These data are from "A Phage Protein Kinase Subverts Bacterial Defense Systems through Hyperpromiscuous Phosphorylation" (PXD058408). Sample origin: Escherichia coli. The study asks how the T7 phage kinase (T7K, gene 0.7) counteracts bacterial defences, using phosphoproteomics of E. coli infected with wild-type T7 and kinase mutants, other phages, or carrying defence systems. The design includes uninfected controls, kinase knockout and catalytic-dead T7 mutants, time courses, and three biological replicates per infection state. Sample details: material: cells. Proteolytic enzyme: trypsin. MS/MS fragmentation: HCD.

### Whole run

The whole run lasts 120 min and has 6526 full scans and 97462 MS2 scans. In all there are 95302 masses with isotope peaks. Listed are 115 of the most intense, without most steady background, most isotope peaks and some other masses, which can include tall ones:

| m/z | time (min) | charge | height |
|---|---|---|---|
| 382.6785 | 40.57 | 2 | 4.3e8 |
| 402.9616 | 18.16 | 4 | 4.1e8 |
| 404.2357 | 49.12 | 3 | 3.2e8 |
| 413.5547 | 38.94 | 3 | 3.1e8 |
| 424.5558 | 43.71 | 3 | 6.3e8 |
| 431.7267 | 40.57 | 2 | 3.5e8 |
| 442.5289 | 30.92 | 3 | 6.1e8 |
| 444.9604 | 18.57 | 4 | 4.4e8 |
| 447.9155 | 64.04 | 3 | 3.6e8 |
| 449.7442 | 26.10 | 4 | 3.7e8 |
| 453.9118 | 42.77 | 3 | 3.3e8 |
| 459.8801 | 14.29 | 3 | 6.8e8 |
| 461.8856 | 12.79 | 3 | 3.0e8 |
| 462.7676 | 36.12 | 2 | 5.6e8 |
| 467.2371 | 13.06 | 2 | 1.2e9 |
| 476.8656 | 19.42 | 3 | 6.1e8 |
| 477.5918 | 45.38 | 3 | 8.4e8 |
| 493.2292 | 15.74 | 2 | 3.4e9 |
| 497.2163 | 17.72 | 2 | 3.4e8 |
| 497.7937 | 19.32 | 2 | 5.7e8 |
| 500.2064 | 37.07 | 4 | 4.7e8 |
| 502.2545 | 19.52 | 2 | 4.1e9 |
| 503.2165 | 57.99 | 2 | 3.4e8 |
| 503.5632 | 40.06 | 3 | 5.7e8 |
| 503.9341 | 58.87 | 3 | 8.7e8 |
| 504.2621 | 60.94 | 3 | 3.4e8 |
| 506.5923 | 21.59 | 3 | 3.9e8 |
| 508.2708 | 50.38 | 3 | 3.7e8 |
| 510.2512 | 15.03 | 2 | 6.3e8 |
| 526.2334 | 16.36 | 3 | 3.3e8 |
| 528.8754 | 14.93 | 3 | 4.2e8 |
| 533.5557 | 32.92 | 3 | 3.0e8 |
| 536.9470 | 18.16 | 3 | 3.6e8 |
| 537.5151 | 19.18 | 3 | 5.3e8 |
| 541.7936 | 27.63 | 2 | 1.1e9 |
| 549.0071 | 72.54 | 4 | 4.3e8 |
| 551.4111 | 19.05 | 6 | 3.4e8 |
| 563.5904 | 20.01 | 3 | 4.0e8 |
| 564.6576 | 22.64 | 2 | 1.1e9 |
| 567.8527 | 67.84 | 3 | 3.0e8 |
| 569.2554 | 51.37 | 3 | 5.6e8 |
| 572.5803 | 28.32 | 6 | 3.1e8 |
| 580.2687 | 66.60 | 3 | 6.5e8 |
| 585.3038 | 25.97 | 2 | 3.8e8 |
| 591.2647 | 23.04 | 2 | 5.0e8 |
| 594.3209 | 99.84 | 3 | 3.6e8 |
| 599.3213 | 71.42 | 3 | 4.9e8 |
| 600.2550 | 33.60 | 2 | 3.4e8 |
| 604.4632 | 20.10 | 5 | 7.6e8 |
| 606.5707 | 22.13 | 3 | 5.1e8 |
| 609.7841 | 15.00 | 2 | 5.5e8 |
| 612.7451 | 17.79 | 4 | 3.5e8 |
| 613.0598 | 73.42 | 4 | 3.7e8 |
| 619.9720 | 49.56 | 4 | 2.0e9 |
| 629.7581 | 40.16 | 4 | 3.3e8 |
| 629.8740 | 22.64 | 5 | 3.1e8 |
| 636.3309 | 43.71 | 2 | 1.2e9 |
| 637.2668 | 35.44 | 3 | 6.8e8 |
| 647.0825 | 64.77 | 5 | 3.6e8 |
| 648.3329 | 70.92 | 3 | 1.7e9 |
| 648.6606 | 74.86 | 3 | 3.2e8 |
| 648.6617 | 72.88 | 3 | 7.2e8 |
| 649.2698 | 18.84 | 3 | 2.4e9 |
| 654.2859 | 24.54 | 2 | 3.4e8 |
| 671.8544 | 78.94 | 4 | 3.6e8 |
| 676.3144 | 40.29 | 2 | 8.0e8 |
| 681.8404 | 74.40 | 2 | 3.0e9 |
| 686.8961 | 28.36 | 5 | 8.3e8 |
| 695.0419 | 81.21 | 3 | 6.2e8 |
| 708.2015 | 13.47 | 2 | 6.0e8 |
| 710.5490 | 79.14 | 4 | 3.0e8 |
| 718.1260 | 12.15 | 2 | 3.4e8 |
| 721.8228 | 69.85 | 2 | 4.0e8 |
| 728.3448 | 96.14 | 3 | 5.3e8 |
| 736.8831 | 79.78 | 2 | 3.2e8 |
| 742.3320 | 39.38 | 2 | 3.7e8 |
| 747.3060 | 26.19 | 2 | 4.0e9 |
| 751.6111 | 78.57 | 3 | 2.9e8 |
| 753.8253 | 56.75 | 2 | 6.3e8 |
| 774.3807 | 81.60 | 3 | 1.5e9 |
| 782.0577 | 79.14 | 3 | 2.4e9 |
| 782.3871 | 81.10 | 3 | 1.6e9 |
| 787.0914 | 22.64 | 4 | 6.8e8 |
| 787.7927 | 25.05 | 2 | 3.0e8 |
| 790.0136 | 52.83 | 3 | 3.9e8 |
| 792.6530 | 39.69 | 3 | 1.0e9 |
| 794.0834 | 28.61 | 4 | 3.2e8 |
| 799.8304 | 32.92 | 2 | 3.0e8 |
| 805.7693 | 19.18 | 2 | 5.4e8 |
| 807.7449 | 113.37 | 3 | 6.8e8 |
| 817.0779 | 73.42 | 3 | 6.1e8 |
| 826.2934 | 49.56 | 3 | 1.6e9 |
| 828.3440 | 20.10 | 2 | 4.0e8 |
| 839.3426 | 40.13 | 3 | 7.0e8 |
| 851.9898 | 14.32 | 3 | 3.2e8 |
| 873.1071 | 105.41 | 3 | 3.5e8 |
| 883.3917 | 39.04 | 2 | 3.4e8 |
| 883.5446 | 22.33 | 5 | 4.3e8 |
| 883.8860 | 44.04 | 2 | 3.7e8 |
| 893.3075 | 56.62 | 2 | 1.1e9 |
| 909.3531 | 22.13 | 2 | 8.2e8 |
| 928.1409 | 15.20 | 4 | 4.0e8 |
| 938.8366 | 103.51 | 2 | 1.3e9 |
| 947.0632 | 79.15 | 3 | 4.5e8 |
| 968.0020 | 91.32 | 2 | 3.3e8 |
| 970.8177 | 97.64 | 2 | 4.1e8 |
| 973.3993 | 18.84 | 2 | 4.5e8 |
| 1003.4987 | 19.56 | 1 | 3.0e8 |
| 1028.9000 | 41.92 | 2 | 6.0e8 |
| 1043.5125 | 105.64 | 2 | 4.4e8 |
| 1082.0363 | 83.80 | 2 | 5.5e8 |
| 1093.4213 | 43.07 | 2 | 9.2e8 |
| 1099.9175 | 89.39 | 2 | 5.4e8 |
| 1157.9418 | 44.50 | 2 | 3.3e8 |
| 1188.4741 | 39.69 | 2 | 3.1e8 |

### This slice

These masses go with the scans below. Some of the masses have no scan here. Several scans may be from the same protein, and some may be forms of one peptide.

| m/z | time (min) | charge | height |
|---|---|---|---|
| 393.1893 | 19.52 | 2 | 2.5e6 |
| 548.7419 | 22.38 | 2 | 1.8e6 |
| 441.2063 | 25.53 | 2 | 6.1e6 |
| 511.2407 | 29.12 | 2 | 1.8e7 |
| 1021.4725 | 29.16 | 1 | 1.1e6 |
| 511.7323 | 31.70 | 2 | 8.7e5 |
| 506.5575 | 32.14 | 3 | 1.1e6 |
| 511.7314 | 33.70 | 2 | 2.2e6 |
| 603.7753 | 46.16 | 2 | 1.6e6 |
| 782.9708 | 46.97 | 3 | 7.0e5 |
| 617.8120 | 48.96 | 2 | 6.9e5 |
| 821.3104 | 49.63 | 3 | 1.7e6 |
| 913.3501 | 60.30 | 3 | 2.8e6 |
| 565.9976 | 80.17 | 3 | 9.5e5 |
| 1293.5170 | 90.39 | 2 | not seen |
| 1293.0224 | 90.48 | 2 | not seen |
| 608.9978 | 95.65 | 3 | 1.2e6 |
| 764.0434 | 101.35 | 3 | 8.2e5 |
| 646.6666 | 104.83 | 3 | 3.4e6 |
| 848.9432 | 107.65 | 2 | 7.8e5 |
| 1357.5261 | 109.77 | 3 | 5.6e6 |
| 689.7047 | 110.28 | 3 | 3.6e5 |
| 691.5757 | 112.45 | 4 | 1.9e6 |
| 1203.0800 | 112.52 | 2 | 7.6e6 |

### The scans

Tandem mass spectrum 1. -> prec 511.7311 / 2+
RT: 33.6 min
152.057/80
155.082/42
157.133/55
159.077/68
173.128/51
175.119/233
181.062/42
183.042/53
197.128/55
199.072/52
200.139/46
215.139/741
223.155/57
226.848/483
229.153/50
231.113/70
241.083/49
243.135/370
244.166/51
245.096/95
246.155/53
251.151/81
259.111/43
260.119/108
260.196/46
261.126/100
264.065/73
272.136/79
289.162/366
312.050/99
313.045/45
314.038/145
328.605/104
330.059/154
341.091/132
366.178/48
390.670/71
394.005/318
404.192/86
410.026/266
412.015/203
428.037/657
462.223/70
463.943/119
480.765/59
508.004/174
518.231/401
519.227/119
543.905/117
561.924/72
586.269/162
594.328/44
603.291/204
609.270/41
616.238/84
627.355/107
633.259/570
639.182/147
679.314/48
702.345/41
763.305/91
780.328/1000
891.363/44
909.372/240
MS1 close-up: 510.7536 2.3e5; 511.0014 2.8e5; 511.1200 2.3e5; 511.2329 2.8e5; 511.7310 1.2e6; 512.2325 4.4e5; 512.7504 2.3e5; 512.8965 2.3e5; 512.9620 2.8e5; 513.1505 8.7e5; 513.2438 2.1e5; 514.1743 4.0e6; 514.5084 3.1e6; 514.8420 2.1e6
Ranking: {"LEFN(deam)NDNR": 0.95}
Fragment annotation: 175.12 -> y(1), 215.14 -> a(2), 243.14 -> b(2), 272.14 -> y(2)-NH3, 289.16 -> y(2), 390.67 -> y(6)++, 404.19 -> y(3), 518.23 -> y(4), 616.24 -> y(5)-NH3, 633.26 -> y(5), 763.31 -> y(6)-NH3, 780.33 -> y(6), 891.36 -> y(7)-H2O, 909.37 -> y(7)

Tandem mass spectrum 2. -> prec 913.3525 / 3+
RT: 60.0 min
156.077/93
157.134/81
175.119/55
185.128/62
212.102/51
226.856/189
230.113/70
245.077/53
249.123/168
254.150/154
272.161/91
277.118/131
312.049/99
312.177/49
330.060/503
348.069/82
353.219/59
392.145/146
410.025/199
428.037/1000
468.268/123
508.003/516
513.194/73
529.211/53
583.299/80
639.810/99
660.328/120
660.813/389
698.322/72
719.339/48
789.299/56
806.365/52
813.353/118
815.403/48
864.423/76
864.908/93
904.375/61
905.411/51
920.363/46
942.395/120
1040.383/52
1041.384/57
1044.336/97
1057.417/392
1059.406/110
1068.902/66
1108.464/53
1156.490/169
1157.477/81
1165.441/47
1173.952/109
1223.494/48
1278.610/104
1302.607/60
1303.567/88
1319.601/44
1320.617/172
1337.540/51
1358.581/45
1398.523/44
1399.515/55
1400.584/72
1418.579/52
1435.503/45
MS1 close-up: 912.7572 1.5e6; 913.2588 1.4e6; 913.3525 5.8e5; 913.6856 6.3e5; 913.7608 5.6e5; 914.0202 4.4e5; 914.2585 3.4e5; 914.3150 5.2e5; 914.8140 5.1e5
Ranking: {"FEDPNGEDGDDEDFVDEDDDGVRH": 0.99}
Fragment annotation: 156.08 -> y(1), 249.12 -> a(2), 277.12 -> b(2), 312.18 -> y(2), 392.15 -> b(3), 468.27 -> y(4), 513.19 -> internal-PNGED, 529.21 -> y(9)++, 583.30 -> y(5), 698.32 -> y(6), 789.30 -> b(7), 813.35 -> y(7), 942.40 -> y(8), 1040.38 -> y(9)-NH3, 1041.38 -> y(9)-NH3 M+1, 1057.42 -> y(9), 1059.41 -> y(19)-H2O++, 1156.49 -> y(10), 1165.44 -> y(21)-NH3++, 1173.95 -> y(21)++, 1303.57 -> y(11), 1400.58 -> y(12)-H2O, 1418.58 -> y(12), 1435.50 -> b(13)

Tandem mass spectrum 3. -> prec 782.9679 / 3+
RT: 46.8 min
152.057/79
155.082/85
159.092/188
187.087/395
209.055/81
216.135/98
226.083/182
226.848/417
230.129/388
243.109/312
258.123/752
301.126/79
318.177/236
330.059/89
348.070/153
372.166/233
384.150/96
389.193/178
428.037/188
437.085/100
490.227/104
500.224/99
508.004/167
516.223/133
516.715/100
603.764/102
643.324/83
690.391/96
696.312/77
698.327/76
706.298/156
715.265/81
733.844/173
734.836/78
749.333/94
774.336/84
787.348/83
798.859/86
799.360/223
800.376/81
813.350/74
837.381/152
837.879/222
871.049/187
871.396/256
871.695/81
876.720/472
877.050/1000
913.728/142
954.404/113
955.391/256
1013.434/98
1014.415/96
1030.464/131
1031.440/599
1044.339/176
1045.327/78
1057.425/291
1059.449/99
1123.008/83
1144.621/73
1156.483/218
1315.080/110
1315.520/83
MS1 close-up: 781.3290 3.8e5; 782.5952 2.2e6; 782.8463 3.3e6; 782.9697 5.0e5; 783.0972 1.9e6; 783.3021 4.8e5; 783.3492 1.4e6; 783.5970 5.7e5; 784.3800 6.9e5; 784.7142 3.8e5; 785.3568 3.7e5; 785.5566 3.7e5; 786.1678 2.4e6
Against scan 2, the neutral mass is about 391.15 Da lighter. Recurring here: scan 2's y(6), y(7), y(9) and y(10). Moved by the same mass: that scan's b(13) to 1044.34 (b(10) here).
Ranking: {"PNGEDGDDEDFVDEDDDGVRH": 0.70}
Fragment annotation: 698.33 -> y(6), 813.35 -> y(7), 1044.34 -> b(10), 1057.43 -> y(9), 1156.48 -> y(10)

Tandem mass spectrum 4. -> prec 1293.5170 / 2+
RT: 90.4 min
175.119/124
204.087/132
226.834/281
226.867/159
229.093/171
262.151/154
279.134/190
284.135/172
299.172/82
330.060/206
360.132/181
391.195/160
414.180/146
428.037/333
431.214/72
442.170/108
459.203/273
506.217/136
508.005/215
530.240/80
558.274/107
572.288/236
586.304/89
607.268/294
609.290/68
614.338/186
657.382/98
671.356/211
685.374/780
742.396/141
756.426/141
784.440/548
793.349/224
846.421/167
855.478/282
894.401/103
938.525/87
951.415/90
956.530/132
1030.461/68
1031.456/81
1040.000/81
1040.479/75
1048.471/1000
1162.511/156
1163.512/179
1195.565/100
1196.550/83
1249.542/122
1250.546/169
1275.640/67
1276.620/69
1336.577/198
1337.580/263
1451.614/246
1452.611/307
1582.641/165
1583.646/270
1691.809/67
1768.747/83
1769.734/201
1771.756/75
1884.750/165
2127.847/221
Ranking: {"GGNMVDQDWMDSSNPGTWTDESR selected as M+1": 0.30, "GGNMVDQ(deam)DWMDSSNPGTWTDESR": 0.25, "GGNMVDQDWMDSSN(deam)PGTWTDESR": 0.05}
Fragment annotation (first sequence): 175.12 -> y(1), 229.09 -> b(3), 262.15 -> y(2), 360.13 -> b(4), 391.20 -> y(3), 442.17 -> b(5)-NH3, 459.20 -> b(5), 506.22 -> y(4), 607.27 -> y(5), 793.35 -> y(6), 894.40 -> y(7), 951.42 -> y(8), 1030.46 -> y(9)-H2O, 1031.46 -> y(9)-H2O M+1, 1048.47 -> y(9), 1162.51 -> y(10), 1163.51 -> y(10) M+1, 1249.54 -> y(11), 1250.55 -> y(11) M+1, 1336.58 -> y(12), 1337.58 -> y(12) M+1, 1451.61 -> y(13), 1452.61 -> y(13) M+1, 1582.64 -> y(14), 1583.65 -> y(14) M+1

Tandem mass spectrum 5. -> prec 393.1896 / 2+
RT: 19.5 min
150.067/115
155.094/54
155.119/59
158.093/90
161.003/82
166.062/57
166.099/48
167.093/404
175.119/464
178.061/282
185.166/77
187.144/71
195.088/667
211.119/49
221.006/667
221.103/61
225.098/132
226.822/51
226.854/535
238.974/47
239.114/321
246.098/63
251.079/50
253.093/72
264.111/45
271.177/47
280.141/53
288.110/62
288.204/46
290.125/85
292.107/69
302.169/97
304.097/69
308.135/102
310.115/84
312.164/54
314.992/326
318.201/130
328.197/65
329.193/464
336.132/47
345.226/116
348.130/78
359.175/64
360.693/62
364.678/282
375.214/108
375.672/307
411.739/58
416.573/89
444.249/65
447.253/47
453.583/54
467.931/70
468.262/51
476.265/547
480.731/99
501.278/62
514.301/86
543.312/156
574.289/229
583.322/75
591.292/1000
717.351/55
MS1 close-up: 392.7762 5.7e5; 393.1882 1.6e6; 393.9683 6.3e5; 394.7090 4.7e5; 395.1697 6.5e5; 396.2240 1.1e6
Ranking: {"GHDMGLR": 0.99}
Fragment annotation: 158.09 -> y(1)-NH3, 167.09 -> a(2), 175.12 -> y(1), 195.09 -> b(2), 271.18 -> y(2)-NH3, 288.20 -> y(2), 292.11 -> b(3)-H2O, 304.10 -> internal-DMG, 310.12 -> b(3), 328.20 -> y(3)-NH3, 345.23 -> y(3), 364.68 -> y(6)++, 476.27 -> y(4), 591.29 -> y(5)

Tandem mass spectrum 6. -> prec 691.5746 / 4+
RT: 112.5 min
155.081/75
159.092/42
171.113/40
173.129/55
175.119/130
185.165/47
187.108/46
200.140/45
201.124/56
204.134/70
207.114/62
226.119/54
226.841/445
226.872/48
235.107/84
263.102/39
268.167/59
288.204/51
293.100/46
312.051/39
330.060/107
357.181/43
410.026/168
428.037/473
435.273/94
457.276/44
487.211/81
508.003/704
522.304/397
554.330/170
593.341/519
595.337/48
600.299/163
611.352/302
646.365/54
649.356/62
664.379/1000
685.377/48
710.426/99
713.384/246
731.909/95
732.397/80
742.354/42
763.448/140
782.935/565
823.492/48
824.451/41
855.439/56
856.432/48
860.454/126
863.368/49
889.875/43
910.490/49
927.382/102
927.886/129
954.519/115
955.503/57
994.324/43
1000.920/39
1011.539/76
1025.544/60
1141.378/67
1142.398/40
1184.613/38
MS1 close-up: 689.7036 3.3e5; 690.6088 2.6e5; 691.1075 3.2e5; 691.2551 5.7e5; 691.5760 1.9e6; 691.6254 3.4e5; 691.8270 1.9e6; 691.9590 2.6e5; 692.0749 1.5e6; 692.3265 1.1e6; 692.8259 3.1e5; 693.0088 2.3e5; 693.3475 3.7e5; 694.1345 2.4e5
Ranking: {"DKQDLIFGC(gsh)EQGVDFVAASFIR": 0.80}
Fragment annotation: 175.12 -> y(1), 226.12 -> b(2)-H2O, 235.11 -> b(4)-H2O++, 288.20 -> y(2), 435.27 -> y(3), 487.21 -> b(4), 522.30 -> y(4), 593.34 -> y(5), 600.30 -> b(5), 646.37 -> y(6)-H2O, 664.38 -> y(6), 713.38 -> b(6), 763.45 -> y(7), 860.45 -> b(7), 927.38 -> b(14)++, 927.89 -> b(14)++ M+1, 1000.92 -> b(15)++, 1025.54 -> y(9)

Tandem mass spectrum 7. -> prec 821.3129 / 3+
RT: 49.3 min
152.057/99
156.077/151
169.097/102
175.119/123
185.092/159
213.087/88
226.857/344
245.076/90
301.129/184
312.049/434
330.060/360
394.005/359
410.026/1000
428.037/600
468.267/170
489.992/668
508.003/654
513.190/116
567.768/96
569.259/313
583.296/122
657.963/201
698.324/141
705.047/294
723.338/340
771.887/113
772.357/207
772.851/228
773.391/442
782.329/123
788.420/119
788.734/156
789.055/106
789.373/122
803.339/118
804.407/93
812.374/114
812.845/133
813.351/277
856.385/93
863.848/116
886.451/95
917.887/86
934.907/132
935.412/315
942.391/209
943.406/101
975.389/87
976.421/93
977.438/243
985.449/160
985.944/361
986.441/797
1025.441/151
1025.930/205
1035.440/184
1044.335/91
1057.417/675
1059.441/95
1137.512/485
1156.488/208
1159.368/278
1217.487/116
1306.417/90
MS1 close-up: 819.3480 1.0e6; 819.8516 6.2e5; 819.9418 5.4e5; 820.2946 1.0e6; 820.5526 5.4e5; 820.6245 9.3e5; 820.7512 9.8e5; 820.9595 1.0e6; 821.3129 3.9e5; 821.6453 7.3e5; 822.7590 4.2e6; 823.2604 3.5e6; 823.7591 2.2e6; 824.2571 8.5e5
Against scan 2, the neutral mass is about 276.12 Da lighter. Shared peaks include scan 2's y(1), y(4), y(5), y(6), y(7), y(8), y(9) and y(10). Shifted by that mass: scan 2's b(7) to 513.19 (b(5) here), b(13) to 1159.37 (b(11) here).
Ranking: {"DPNGEDGDDEDFVDEDDDGVRH": 0.99}
Fragment annotation: 156.08 -> y(1), 185.09 -> a(2), 213.09 -> b(2), 468.27 -> y(4), 513.19 -> b(5), 583.30 -> y(5), 698.32 -> y(6), 813.35 -> y(7), 942.39 -> y(8), 1044.34 -> b(10), 1057.42 -> y(9), 1156.49 -> y(10), 1159.37 -> b(11)

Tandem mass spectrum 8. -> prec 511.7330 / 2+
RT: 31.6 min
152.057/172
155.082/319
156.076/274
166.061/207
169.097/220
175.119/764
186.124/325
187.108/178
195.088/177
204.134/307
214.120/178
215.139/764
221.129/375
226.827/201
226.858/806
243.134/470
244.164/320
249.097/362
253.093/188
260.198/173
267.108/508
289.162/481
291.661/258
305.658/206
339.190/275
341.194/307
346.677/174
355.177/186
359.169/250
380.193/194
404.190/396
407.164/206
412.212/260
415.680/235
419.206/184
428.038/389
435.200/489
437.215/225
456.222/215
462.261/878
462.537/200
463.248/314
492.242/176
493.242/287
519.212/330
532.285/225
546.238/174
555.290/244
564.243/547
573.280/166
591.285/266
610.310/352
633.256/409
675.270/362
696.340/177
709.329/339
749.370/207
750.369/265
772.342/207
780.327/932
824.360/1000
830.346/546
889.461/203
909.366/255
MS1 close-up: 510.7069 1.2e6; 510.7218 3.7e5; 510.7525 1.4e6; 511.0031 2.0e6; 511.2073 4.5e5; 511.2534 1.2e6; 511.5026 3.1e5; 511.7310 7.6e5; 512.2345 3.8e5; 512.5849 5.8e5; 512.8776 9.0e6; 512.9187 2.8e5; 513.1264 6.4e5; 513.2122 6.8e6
The same precursor as scan 1, but 2 min earlier. A modification may sit on another residue here, which would move the fragments between the two sites. Shared peaks include scan 1's b(2), y(1), y(2), y(3), y(5), y(6) and y(7).
Ranking: {"LEFNN(deam)DNR": 0.98}
Fragment annotation: 175.12 -> y(1), 215.14 -> a(2), 243.13 -> b(2), 289.16 -> y(2), 404.19 -> y(3), 519.21 -> y(4), 633.26 -> y(5), 780.33 -> y(6), 830.35 -> b(7)-H2O, 909.37 -> y(7)

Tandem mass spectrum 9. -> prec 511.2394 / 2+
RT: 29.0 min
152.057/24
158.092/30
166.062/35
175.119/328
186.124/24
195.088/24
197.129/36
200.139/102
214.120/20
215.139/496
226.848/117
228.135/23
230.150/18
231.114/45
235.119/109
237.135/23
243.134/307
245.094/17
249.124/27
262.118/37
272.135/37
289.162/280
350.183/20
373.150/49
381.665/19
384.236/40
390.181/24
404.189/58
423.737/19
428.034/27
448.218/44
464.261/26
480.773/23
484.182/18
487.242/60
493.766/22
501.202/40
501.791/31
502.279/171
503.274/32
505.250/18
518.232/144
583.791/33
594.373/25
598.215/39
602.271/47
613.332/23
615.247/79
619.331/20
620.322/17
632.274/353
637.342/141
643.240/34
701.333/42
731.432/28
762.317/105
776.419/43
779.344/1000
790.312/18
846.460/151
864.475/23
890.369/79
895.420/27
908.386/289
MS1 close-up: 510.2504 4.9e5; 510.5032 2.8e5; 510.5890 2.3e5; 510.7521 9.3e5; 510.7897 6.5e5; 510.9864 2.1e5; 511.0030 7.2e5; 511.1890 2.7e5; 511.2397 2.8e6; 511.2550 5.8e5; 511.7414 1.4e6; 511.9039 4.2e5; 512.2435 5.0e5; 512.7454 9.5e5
Relative to scan 1, this peptide measures about 0.98 Da lighter. Shared peaks include scan 1's b(2), y(1), y(2), y(3) and y(4). Moved by the same mass: that scan's y(5) to 632.27, y(6) to 779.34, y(7) to 908.39.
Ranking: {"LEFNNDNR": 0.99}
Fragment annotation: 158.09 -> y(1)-NH3, 175.12 -> y(1), 215.14 -> a(2), 243.13 -> b(2), 262.12 -> internal-FN, 272.14 -> y(2)-NH3, 289.16 -> y(2), 381.67 -> y(6)-NH3++, 404.19 -> y(3), 501.20 -> y(4)-NH3, 518.23 -> y(4), 615.25 -> y(5)-NH3, 632.27 -> y(5), 762.32 -> y(6)-NH3, 779.34 -> y(6), 890.37 -> y(7)-H2O, 908.39 -> y(7)
Probable second peptide in the scan: NIRPLHDR (2+), giving 228.14 -> b(2), 384.24 -> b(3), 594.37 -> b(5), 637.34 -> y(5), 731.43 -> b(6), 846.46 -> b(7)

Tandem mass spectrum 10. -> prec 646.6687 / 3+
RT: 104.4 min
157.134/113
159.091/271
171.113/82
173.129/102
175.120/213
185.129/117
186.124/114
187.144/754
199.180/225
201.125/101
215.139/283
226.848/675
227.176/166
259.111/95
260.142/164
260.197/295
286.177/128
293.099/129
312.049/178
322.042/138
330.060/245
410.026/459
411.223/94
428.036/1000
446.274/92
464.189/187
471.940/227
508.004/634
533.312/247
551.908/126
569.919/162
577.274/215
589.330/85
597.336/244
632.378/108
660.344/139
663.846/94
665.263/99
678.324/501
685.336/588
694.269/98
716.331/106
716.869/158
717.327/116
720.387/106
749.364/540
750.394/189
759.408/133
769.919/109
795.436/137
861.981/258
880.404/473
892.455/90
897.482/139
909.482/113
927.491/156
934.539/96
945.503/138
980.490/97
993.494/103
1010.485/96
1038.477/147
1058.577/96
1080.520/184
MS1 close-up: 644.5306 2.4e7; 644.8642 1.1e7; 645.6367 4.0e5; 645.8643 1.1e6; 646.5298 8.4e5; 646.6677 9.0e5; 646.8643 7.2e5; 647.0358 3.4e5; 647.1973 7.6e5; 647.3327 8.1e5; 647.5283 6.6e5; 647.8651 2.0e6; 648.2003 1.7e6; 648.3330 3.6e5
Ranking: {"GKYPLEAVSIMATIC(cam)ER": 0.99}
Fragment annotation: 175.12 -> y(1), 186.12 -> b(2), 286.18 -> internal-ATI, 411.22 -> internal-PLEA, 464.19 -> y(3), 577.27 -> y(4), 678.32 -> y(5), 749.36 -> y(6), 759.41 -> b(7), 880.40 -> y(7), 927.49 -> b(9)-H2O, 945.50 -> b(9), 993.49 -> y(8), 1058.58 -> b(10), 1080.52 -> y(9)

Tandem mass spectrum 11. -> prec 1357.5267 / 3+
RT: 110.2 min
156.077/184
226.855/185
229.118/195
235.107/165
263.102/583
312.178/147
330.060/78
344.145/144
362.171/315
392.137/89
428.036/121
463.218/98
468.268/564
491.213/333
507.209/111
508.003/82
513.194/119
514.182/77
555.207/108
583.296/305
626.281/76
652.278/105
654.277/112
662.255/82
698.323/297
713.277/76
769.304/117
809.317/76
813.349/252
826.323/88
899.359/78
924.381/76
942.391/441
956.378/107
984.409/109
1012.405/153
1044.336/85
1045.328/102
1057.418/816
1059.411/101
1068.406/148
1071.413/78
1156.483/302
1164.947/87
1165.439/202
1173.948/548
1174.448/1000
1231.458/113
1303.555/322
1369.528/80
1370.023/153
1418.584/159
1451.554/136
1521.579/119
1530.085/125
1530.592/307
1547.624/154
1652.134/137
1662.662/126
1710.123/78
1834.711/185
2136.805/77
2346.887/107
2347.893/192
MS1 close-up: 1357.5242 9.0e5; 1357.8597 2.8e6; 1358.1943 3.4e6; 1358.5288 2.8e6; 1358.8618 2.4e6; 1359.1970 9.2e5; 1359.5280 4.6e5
Against scan 2, the neutral mass is about 1332.52 Da heavier. The peaks in common include scan 2's y(6), y(7), y(8), y(9), y(10), y(11), y(12) and y(21)++.
Ranking: {"FDVEYDGWGTYFEDPNGEDGDDEDFVDEDDDGVRH": 0.99}
Fragment annotation: 156.08 -> y(1), 229.12 -> internal-VE, 235.11 -> a(2), 263.10 -> b(2), 312.18 -> y(2), 344.15 -> internal-DVE, 362.17 -> b(3), 463.22 -> a(4), 468.27 -> y(4), 491.21 -> b(4), 507.21 -> internal-DVEY, 513.19 -> internal-PNGED, 555.21 -> internal-YFED, 583.30 -> y(5), 626.28 -> a(5), 652.28 -> y(11)++, 654.28 -> b(5), 698.32 -> y(6), 769.30 -> b(6), 813.35 -> y(7), 826.32 -> b(7), 924.38 -> y(8)-H2O, 942.39 -> y(8), 984.41 -> a(8), 1012.41 -> b(8), 1057.42 -> y(9), 1068.41 -> y(19)++, 1156.48 -> y(10), 1164.95 -> y(21)-H2O++, 1165.44 -> y(21)-NH3++, 1173.95 -> y(21)++, 1174.45 -> y(21)++ M+1, 1231.46 -> y(22)++, 1303.56 -> y(11), 1369.53 -> y(24)++, 1370.02 -> y(24)++ M+1, 1418.58 -> y(12), 1521.58 -> y(27)-NH3++, 1530.09 -> y(27)++, 1530.59 -> y(13)-NH3, 1547.62 -> y(13), 1662.66 -> y(14), 1834.71 -> y(16), 2346.89 -> y(21), 2347.89 -> y(21) M+1

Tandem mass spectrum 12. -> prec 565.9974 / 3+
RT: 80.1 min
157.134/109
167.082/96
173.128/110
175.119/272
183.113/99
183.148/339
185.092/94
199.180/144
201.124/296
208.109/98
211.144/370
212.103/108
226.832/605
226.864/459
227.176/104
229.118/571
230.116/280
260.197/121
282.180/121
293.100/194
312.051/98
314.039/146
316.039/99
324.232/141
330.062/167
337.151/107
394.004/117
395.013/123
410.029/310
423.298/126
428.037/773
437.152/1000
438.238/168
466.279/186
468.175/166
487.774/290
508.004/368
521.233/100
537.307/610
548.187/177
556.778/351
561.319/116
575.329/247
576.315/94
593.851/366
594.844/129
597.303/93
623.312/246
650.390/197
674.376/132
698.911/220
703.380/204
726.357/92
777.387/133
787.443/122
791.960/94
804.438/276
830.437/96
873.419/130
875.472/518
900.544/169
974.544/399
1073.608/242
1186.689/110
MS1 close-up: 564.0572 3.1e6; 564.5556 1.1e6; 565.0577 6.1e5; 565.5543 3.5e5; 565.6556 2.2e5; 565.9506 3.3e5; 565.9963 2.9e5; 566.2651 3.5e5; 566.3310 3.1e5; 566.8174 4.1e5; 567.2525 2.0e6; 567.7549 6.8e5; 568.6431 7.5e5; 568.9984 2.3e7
Ranking: {"LDAPLIVVATQGGKSAR": 0.99}
Fragment annotation: 175.12 -> y(1), 201.12 -> a(2), 229.12 -> b(2), 282.18 -> internal-APL, 423.30 -> internal-PLIV, 438.24 -> y(9)++, 466.28 -> y(14)+++, 487.77 -> y(10)++, 537.31 -> y(11)++, 575.33 -> y(6), 593.85 -> y(12)++, 650.39 -> y(13)++, 698.91 -> y(14)++, 703.38 -> y(7), 791.96 -> y(16)++, 804.44 -> y(8), 875.47 -> y(9), 974.54 -> y(10), 1073.61 -> y(11), 1186.69 -> y(12)

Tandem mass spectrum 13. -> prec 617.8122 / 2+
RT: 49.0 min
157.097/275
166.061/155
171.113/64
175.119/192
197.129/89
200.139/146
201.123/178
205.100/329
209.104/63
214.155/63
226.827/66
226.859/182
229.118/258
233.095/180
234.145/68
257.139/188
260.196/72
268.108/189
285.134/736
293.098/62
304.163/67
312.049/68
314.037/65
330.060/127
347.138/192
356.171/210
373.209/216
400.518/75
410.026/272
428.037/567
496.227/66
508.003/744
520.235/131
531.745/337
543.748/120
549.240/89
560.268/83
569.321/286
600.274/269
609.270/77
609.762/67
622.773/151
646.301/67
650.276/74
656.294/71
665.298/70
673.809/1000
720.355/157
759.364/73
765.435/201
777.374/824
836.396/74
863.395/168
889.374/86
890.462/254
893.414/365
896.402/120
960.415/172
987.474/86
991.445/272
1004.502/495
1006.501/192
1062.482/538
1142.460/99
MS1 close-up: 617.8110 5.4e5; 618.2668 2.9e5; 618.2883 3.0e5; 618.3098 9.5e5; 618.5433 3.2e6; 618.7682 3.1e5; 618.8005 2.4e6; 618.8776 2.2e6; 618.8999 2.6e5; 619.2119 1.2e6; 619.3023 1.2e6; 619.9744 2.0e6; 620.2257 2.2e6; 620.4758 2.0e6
Ranking: {"VEIGAC(cam)TTIDR": 0.90}
Fragment annotation: 175.12 -> y(1), 201.12 -> a(2), 229.12 -> b(2), 836.40 -> y(7), 893.41 -> y(8), 1006.50 -> y(9)
Probable second peptide in the scan: TMNLGTVSEER (2+), giving 233.10 -> b(2), 304.16 -> y(2), 347.14 -> b(3), 520.24 -> y(4), 720.36 -> y(6), 777.37 -> y(7), 890.46 -> y(8), 1004.50 -> y(9), 1062.48 -> b(10)

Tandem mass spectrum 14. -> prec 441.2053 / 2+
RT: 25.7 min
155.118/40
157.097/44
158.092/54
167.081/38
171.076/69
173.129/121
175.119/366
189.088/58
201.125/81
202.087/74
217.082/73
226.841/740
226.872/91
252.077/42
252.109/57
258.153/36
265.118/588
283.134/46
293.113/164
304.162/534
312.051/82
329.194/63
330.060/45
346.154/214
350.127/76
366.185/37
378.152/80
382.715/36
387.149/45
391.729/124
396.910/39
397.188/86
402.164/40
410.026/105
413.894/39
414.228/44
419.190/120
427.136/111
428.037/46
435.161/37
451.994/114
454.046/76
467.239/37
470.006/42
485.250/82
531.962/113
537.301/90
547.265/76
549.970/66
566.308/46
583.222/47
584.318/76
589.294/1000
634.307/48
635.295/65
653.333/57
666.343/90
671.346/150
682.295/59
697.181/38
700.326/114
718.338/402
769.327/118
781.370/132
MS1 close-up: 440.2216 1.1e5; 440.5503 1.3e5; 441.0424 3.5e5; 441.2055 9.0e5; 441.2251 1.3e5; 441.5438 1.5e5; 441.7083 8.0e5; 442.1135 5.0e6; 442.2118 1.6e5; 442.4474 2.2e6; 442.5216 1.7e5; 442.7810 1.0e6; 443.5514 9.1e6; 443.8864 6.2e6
Ranking: {"YEGIDER": 0.99}
Fragment annotation: 158.09 -> y(1)-NH3, 175.12 -> y(1), 265.12 -> a(2), 293.11 -> b(2), 304.16 -> y(2), 402.16 -> y(3)-NH3, 419.19 -> y(3), 589.29 -> y(5), 700.33 -> y(6)-H2O, 718.34 -> y(6)

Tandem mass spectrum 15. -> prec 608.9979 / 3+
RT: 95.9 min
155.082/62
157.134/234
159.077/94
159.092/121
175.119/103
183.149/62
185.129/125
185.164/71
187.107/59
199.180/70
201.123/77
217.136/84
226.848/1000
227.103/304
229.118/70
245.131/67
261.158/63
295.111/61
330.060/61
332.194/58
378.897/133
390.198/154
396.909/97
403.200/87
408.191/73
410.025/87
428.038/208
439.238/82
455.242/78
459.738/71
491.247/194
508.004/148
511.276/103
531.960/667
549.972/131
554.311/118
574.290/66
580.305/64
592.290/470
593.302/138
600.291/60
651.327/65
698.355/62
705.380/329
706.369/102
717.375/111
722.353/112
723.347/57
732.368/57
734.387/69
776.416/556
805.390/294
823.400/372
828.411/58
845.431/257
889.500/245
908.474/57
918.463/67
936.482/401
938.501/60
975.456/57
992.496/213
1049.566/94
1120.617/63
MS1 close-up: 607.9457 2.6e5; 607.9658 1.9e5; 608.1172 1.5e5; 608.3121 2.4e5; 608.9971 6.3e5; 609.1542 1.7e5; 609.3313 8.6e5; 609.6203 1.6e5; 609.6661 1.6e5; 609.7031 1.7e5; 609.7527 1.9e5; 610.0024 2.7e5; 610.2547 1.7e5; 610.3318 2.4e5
Ranking: {"KYFPDATILALTTNEK": 0.99}
Fragment annotation: 390.20 -> y(3), 403.20 -> b(7)-H2O++, 408.19 -> internal-YFP, 439.24 -> b(3), 459.74 -> b(8)-H2O++, 491.25 -> y(4), 574.29 -> y(5)-H2O, 592.29 -> y(5), 705.38 -> y(6), 722.35 -> b(6), 776.42 -> y(7), 805.39 -> b(7)-H2O, 823.40 -> b(7), 889.50 -> y(8), 936.48 -> b(8), 1049.57 -> b(9), 1120.62 -> b(10)

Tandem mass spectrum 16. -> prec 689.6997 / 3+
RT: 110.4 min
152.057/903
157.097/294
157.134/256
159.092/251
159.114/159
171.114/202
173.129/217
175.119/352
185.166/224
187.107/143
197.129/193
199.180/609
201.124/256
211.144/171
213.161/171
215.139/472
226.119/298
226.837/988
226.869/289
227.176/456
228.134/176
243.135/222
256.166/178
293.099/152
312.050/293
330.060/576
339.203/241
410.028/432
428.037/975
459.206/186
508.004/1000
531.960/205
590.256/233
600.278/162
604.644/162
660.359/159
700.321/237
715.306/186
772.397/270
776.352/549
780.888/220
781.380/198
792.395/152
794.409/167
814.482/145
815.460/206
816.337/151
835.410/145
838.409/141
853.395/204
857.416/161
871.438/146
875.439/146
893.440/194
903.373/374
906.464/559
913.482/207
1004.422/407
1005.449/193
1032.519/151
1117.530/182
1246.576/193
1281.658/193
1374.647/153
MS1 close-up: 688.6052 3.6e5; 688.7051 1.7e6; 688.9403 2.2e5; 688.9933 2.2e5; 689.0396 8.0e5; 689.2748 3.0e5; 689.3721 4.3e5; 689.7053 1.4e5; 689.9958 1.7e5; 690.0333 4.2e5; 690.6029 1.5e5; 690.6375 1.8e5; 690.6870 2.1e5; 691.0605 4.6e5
Ranking: {"GVVPQLVKEITSTDDFYR": 0.99}
Fragment annotation: 157.10 -> b(2), 175.12 -> y(1), 256.17 -> b(3), 600.28 -> y(4), 604.64 -> y(15)+++, 715.31 -> y(5), 816.34 -> y(6), 903.37 -> y(7), 906.46 -> y(15)++, 1004.42 -> y(8), 1117.53 -> y(9), 1246.58 -> y(10), 1374.65 -> y(11)

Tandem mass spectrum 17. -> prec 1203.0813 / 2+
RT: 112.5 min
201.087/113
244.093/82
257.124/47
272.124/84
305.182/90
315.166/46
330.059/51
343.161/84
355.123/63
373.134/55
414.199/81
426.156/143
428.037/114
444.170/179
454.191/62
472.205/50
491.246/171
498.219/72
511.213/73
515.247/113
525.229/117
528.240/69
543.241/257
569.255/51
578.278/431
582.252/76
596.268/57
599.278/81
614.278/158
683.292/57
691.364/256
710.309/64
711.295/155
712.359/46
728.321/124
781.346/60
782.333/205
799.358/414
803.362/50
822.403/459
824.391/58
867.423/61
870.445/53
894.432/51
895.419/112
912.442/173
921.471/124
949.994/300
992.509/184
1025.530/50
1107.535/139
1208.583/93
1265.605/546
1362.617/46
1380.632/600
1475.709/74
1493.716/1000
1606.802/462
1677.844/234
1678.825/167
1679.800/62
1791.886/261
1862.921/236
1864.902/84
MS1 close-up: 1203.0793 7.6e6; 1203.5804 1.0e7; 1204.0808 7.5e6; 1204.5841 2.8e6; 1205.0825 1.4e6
Ranking: {"AEAGDVANAILDGTDAVMLSGESAK": 0.99}
Fragment annotation: 201.09 -> b(2), 244.09 -> internal-AGD, 257.12 -> internal-ANA, 272.12 -> b(3), 305.18 -> y(3), 343.16 -> internal-AGDV, 373.13 -> internal-EAGD, 444.17 -> b(5), 491.25 -> y(5), 515.25 -> a(6), 525.23 -> b(6)-H2O, 543.24 -> b(6), 578.28 -> y(6), 596.27 -> b(7)-H2O, 614.28 -> b(7), 691.36 -> y(7), 710.31 -> b(8)-H2O, 711.30 -> b(8)-NH3, 728.32 -> b(8), 781.35 -> b(9)-H2O, 782.33 -> b(9)-NH3, 799.36 -> b(9), 822.40 -> y(8), 894.43 -> b(10)-H2O, 895.42 -> b(10)-NH3, 912.44 -> b(10), 921.47 -> y(9), 992.51 -> y(10), 1025.53 -> b(11), 1107.54 -> y(11), 1208.58 -> y(12), 1265.61 -> y(13), 1362.62 -> y(14)-H2O, 1380.63 -> y(14), 1475.71 -> y(15)-H2O, 1493.72 -> y(15), 1606.80 -> y(16), 1677.84 -> y(17), 1791.89 -> y(18), 1862.92 -> y(19)

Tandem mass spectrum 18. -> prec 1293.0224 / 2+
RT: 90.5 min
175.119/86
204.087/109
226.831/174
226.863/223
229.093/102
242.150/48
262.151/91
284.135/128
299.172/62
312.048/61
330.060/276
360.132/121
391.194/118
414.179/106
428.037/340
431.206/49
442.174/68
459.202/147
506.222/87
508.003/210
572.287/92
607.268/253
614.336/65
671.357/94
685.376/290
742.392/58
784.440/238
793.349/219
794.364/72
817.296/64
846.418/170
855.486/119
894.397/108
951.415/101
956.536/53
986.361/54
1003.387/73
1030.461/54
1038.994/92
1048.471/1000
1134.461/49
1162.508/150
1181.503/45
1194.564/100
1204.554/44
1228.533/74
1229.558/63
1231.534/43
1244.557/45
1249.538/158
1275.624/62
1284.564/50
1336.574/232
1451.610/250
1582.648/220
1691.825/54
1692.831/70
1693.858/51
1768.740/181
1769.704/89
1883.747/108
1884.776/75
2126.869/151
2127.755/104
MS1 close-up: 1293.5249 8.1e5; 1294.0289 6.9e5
Ranking: {"GGNMVDQDWMDSSNPGTWTDESR": 0.99}
Fragment annotation: 175.12 -> y(1), 229.09 -> b(3), 262.15 -> y(2), 360.13 -> b(4), 391.19 -> y(3), 431.21 -> a(5), 442.17 -> b(5)-NH3, 459.20 -> b(5), 506.22 -> y(4), 607.27 -> y(5), 793.35 -> y(6), 894.40 -> y(7), 951.42 -> y(8), 986.36 -> b(9)-NH3, 1003.39 -> b(9), 1030.46 -> y(9)-H2O, 1048.47 -> y(9), 1162.51 -> y(10), 1231.53 -> y(11)-H2O, 1249.54 -> y(11), 1336.57 -> y(12), 1451.61 -> y(13), 1582.65 -> y(14), 1768.74 -> y(15), 1883.75 -> y(16)

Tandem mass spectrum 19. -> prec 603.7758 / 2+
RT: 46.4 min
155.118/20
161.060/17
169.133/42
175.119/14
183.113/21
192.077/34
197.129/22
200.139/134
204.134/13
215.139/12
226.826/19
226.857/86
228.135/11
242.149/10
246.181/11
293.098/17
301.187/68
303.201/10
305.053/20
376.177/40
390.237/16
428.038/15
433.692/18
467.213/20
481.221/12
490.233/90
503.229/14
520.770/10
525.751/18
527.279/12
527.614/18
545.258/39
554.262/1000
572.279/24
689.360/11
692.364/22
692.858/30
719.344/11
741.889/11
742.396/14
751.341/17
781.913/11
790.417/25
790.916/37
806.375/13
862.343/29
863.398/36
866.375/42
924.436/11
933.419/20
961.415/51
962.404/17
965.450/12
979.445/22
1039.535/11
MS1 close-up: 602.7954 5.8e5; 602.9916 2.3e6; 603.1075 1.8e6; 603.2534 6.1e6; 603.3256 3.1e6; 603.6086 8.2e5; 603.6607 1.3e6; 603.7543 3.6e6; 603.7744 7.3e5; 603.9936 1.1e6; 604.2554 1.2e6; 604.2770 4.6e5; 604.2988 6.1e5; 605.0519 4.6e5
Ranking: {"DDIGSFPNGER": 0.99}
Fragment annotation: 175.12 -> y(1), 554.26 -> y(5)-H2O, 572.28 -> y(5), 719.34 -> y(6), 806.38 -> y(7), 863.40 -> y(8)

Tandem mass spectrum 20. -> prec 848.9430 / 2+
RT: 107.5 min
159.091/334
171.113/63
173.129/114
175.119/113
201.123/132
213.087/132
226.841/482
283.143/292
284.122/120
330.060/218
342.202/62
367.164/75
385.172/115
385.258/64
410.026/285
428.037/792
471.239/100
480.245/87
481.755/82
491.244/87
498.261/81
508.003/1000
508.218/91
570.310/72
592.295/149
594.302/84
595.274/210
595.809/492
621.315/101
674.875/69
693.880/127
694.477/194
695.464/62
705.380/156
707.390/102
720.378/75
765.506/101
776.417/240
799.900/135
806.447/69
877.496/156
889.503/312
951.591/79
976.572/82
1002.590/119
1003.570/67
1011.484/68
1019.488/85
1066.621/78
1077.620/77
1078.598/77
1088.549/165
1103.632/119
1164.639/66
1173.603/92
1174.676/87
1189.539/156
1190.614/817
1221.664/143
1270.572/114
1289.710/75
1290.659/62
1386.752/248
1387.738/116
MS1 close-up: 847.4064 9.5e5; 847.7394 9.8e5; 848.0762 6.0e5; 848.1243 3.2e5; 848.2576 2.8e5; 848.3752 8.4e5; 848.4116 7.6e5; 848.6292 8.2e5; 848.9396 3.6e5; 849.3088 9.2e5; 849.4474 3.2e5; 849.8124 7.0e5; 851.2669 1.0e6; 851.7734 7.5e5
Compared with scan 15, this peptide measures about 128.10 Da lighter. Recurring here: scan 15's y(4), y(5), y(6), y(7) and y(8).
Ranking: {"YFPDATILALTTNEK": 0.99}
Fragment annotation: 283.14 -> a(2), 491.24 -> y(4), 592.30 -> y(5), 693.88 -> y(13)++, 705.38 -> y(6), 776.42 -> y(7), 889.50 -> y(8), 1002.59 -> y(9), 1103.63 -> y(10), 1174.68 -> y(11), 1289.71 -> y(12), 1386.75 -> y(13)

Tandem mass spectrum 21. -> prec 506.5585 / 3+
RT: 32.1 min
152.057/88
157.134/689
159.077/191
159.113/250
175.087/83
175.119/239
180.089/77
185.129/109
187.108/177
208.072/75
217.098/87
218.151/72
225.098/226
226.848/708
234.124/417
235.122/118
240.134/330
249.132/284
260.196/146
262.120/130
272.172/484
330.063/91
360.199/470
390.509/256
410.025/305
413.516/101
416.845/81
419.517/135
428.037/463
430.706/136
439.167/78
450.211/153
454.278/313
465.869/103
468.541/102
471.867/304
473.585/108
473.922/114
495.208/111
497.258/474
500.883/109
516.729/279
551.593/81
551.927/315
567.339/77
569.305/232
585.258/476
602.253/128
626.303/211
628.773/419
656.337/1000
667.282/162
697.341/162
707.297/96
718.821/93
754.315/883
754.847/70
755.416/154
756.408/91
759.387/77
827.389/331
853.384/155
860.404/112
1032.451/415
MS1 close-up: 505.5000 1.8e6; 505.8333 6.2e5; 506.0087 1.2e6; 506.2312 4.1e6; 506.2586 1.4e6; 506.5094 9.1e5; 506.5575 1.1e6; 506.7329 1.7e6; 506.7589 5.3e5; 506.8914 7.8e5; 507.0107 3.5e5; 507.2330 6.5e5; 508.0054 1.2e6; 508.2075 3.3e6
Ranking: {"NFSHGDYAEHGQR": 0.99}
Fragment annotation: 175.12 -> y(1), 234.12 -> a(2), 249.13 -> y(4)++, 262.12 -> b(2), 360.20 -> y(3), 390.51 -> y(10)+++, 419.52 -> y(11)+++, 430.71 -> y(7)++, 468.54 -> y(12)+++, 497.26 -> y(4), 500.88 -> prec-NH3+++, 516.73 -> y(9)++, 585.26 -> y(10)++, 626.30 -> y(5), 628.77 -> y(11)++, 697.34 -> y(6), 860.40 -> y(7), 1032.45 -> y(9)

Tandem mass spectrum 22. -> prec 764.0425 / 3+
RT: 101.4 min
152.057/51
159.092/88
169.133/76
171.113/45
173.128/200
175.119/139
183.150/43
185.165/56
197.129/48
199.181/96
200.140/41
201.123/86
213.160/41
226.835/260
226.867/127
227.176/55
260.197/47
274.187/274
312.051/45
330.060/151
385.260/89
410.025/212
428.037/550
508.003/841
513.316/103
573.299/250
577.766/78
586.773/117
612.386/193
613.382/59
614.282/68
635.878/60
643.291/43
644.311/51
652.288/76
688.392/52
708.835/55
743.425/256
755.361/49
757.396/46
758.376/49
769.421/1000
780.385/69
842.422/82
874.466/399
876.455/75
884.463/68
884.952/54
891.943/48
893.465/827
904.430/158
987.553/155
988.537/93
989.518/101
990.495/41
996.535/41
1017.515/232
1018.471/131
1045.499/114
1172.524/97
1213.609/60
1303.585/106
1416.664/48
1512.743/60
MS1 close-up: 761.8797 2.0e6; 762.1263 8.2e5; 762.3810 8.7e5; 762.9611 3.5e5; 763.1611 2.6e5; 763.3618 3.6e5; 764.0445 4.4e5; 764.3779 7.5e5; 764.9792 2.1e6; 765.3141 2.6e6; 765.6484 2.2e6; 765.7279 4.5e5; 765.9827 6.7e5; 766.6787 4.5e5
Ranking: {"TVDDRPYGGGPGMLMMVQPLR": 0.99}
Fragment annotation: 173.13 -> a(2), 175.12 -> y(1), 201.12 -> b(2), 385.26 -> y(3), 513.32 -> y(4), 577.77 -> b(12)-H2O++, 586.77 -> b(12)++, 612.39 -> y(5), 643.29 -> b(13)-H2O++, 652.29 -> b(13)++, 708.84 -> b(14)++, 743.43 -> y(6), 758.38 -> prec-NH3+++, 874.47 -> y(7), 904.43 -> b(8), 987.55 -> y(8), 1018.47 -> b(10), 1045.50 -> y(19)++, 1172.52 -> b(12), 1303.59 -> b(13), 1416.66 -> b(14)

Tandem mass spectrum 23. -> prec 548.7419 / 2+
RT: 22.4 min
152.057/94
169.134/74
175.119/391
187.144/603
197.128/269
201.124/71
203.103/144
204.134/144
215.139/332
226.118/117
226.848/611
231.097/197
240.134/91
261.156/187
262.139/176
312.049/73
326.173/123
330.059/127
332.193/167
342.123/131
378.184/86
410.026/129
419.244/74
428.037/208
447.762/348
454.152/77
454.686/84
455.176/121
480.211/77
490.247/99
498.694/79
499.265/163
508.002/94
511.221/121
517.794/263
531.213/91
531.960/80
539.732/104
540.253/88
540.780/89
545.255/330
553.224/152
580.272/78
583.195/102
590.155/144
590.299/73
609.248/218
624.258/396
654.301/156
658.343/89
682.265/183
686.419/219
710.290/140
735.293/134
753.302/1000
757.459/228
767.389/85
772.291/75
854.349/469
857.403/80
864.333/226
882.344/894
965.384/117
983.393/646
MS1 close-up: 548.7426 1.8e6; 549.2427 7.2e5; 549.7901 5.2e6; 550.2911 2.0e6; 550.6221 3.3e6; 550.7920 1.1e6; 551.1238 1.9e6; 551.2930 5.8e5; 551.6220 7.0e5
Ranking: {"ITEAVC(gsh)R": 0.90}
Fragment annotation: 175.12 -> y(1), 187.14 -> a(2), 197.13 -> b(2)-H2O, 215.14 -> b(2), 326.17 -> b(3)-H2O, 539.73 -> prec-H2O++, 583.20 -> y(2), 682.27 -> y(3), 735.29 -> y(4)-H2O, 753.30 -> y(4), 864.33 -> y(5)-H2O, 882.34 -> y(5), 965.38 -> y(6)-H2O, 983.39 -> y(6)

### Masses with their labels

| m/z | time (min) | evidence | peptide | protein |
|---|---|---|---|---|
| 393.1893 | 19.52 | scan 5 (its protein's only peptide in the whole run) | GHDMGLR | ygiF (rests on one peptide) |
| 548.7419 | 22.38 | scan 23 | ITEAVC(gsh)R | pykF |
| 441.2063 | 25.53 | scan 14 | YEGIDER | trmD |
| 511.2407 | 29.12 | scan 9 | LEFNNDNR | pykF |
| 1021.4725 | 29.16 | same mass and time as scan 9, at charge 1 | LEFNNDNR | pykF |
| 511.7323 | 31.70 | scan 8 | LEFNN(deam)DNR | pykF |
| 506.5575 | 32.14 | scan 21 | NFSHGDYAEHGQR | pykF |
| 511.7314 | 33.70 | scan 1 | LEFN(deam)NDNR | pykF |
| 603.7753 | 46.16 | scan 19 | DDIGSFPNGER | ompT |
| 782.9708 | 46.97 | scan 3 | PNGEDGDDEDFVDEDDDGVRH (uncertain) | rraB, if the peptide is right |
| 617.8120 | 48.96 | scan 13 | VEIGAC(cam)TTIDR | lpxD |
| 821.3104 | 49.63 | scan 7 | DPNGEDGDDEDFVDEDDDGVRH | rraB |
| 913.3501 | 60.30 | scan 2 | FEDPNGEDGDDEDFVDEDDDGVRH | rraB |
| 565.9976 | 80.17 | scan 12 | LDAPLIVVATQGGKSAR | pykF |
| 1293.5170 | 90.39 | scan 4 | GGNMVDQDWMDSSNPGTWTDESR selected as M+1 (only a guess) | ompT, if the peptide is right |
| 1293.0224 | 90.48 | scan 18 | GGNMVDQDWMDSSNPGTWTDESR | ompT |
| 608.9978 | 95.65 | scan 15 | KYFPDATILALTTNEK | pykF |
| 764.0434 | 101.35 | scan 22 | TVDDRPYGGGPGMLMMVQPLR | trmD |
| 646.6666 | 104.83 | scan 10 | GKYPLEAVSIMATIC(cam)ER | pykF |
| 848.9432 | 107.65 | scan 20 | YFPDATILALTTNEK | pykF |
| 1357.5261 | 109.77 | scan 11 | FDVEYDGWGTYFEDPNGEDGDDEDFVDEDDDGVRH | rraB |
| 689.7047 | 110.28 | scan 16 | GVVPQLVKEITSTDDFYR | pykF |
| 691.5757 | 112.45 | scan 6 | DKQDLIFGC(gsh)EQGVDFVAASFIR (uncertain) | pykF, if the peptide is right |
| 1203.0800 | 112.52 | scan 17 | AEAGDVANAILDGTDAVMLSGESAK | pykF |

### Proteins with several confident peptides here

- Scans 1, 8, 9, 10, 12, 15, 16, 17, 20, 21 and 23: 9 peptides of Pyruvate kinase I (pykF, P0AD62). These scans cover residues 34-46, 293-334, 343-350, 354-360, 369-385, 389-404 and 414-431 of its 470 residues. Scan 6 may belong here too.
- Scans 2, 7 and 11: 3 peptides of Regulator of ribonuclease activity B (rraB, P0AF91). These scans cover residues 104-138 of its 138 residues. Scan 3 may belong here too.
- Scans 14 and 22: 2 peptides of tRNA (guanine-N(1)-)-methyltransferase (trmD, P0A875). These scans cover residues 48-68 and 115-121 of its 255 residues.
- Scans 18 and 19: 2 peptides of Protease 7 (ompT, P09169). These scans cover residues 98-120 and 178-188 of its 317 residues. Scan 4 may belong here too.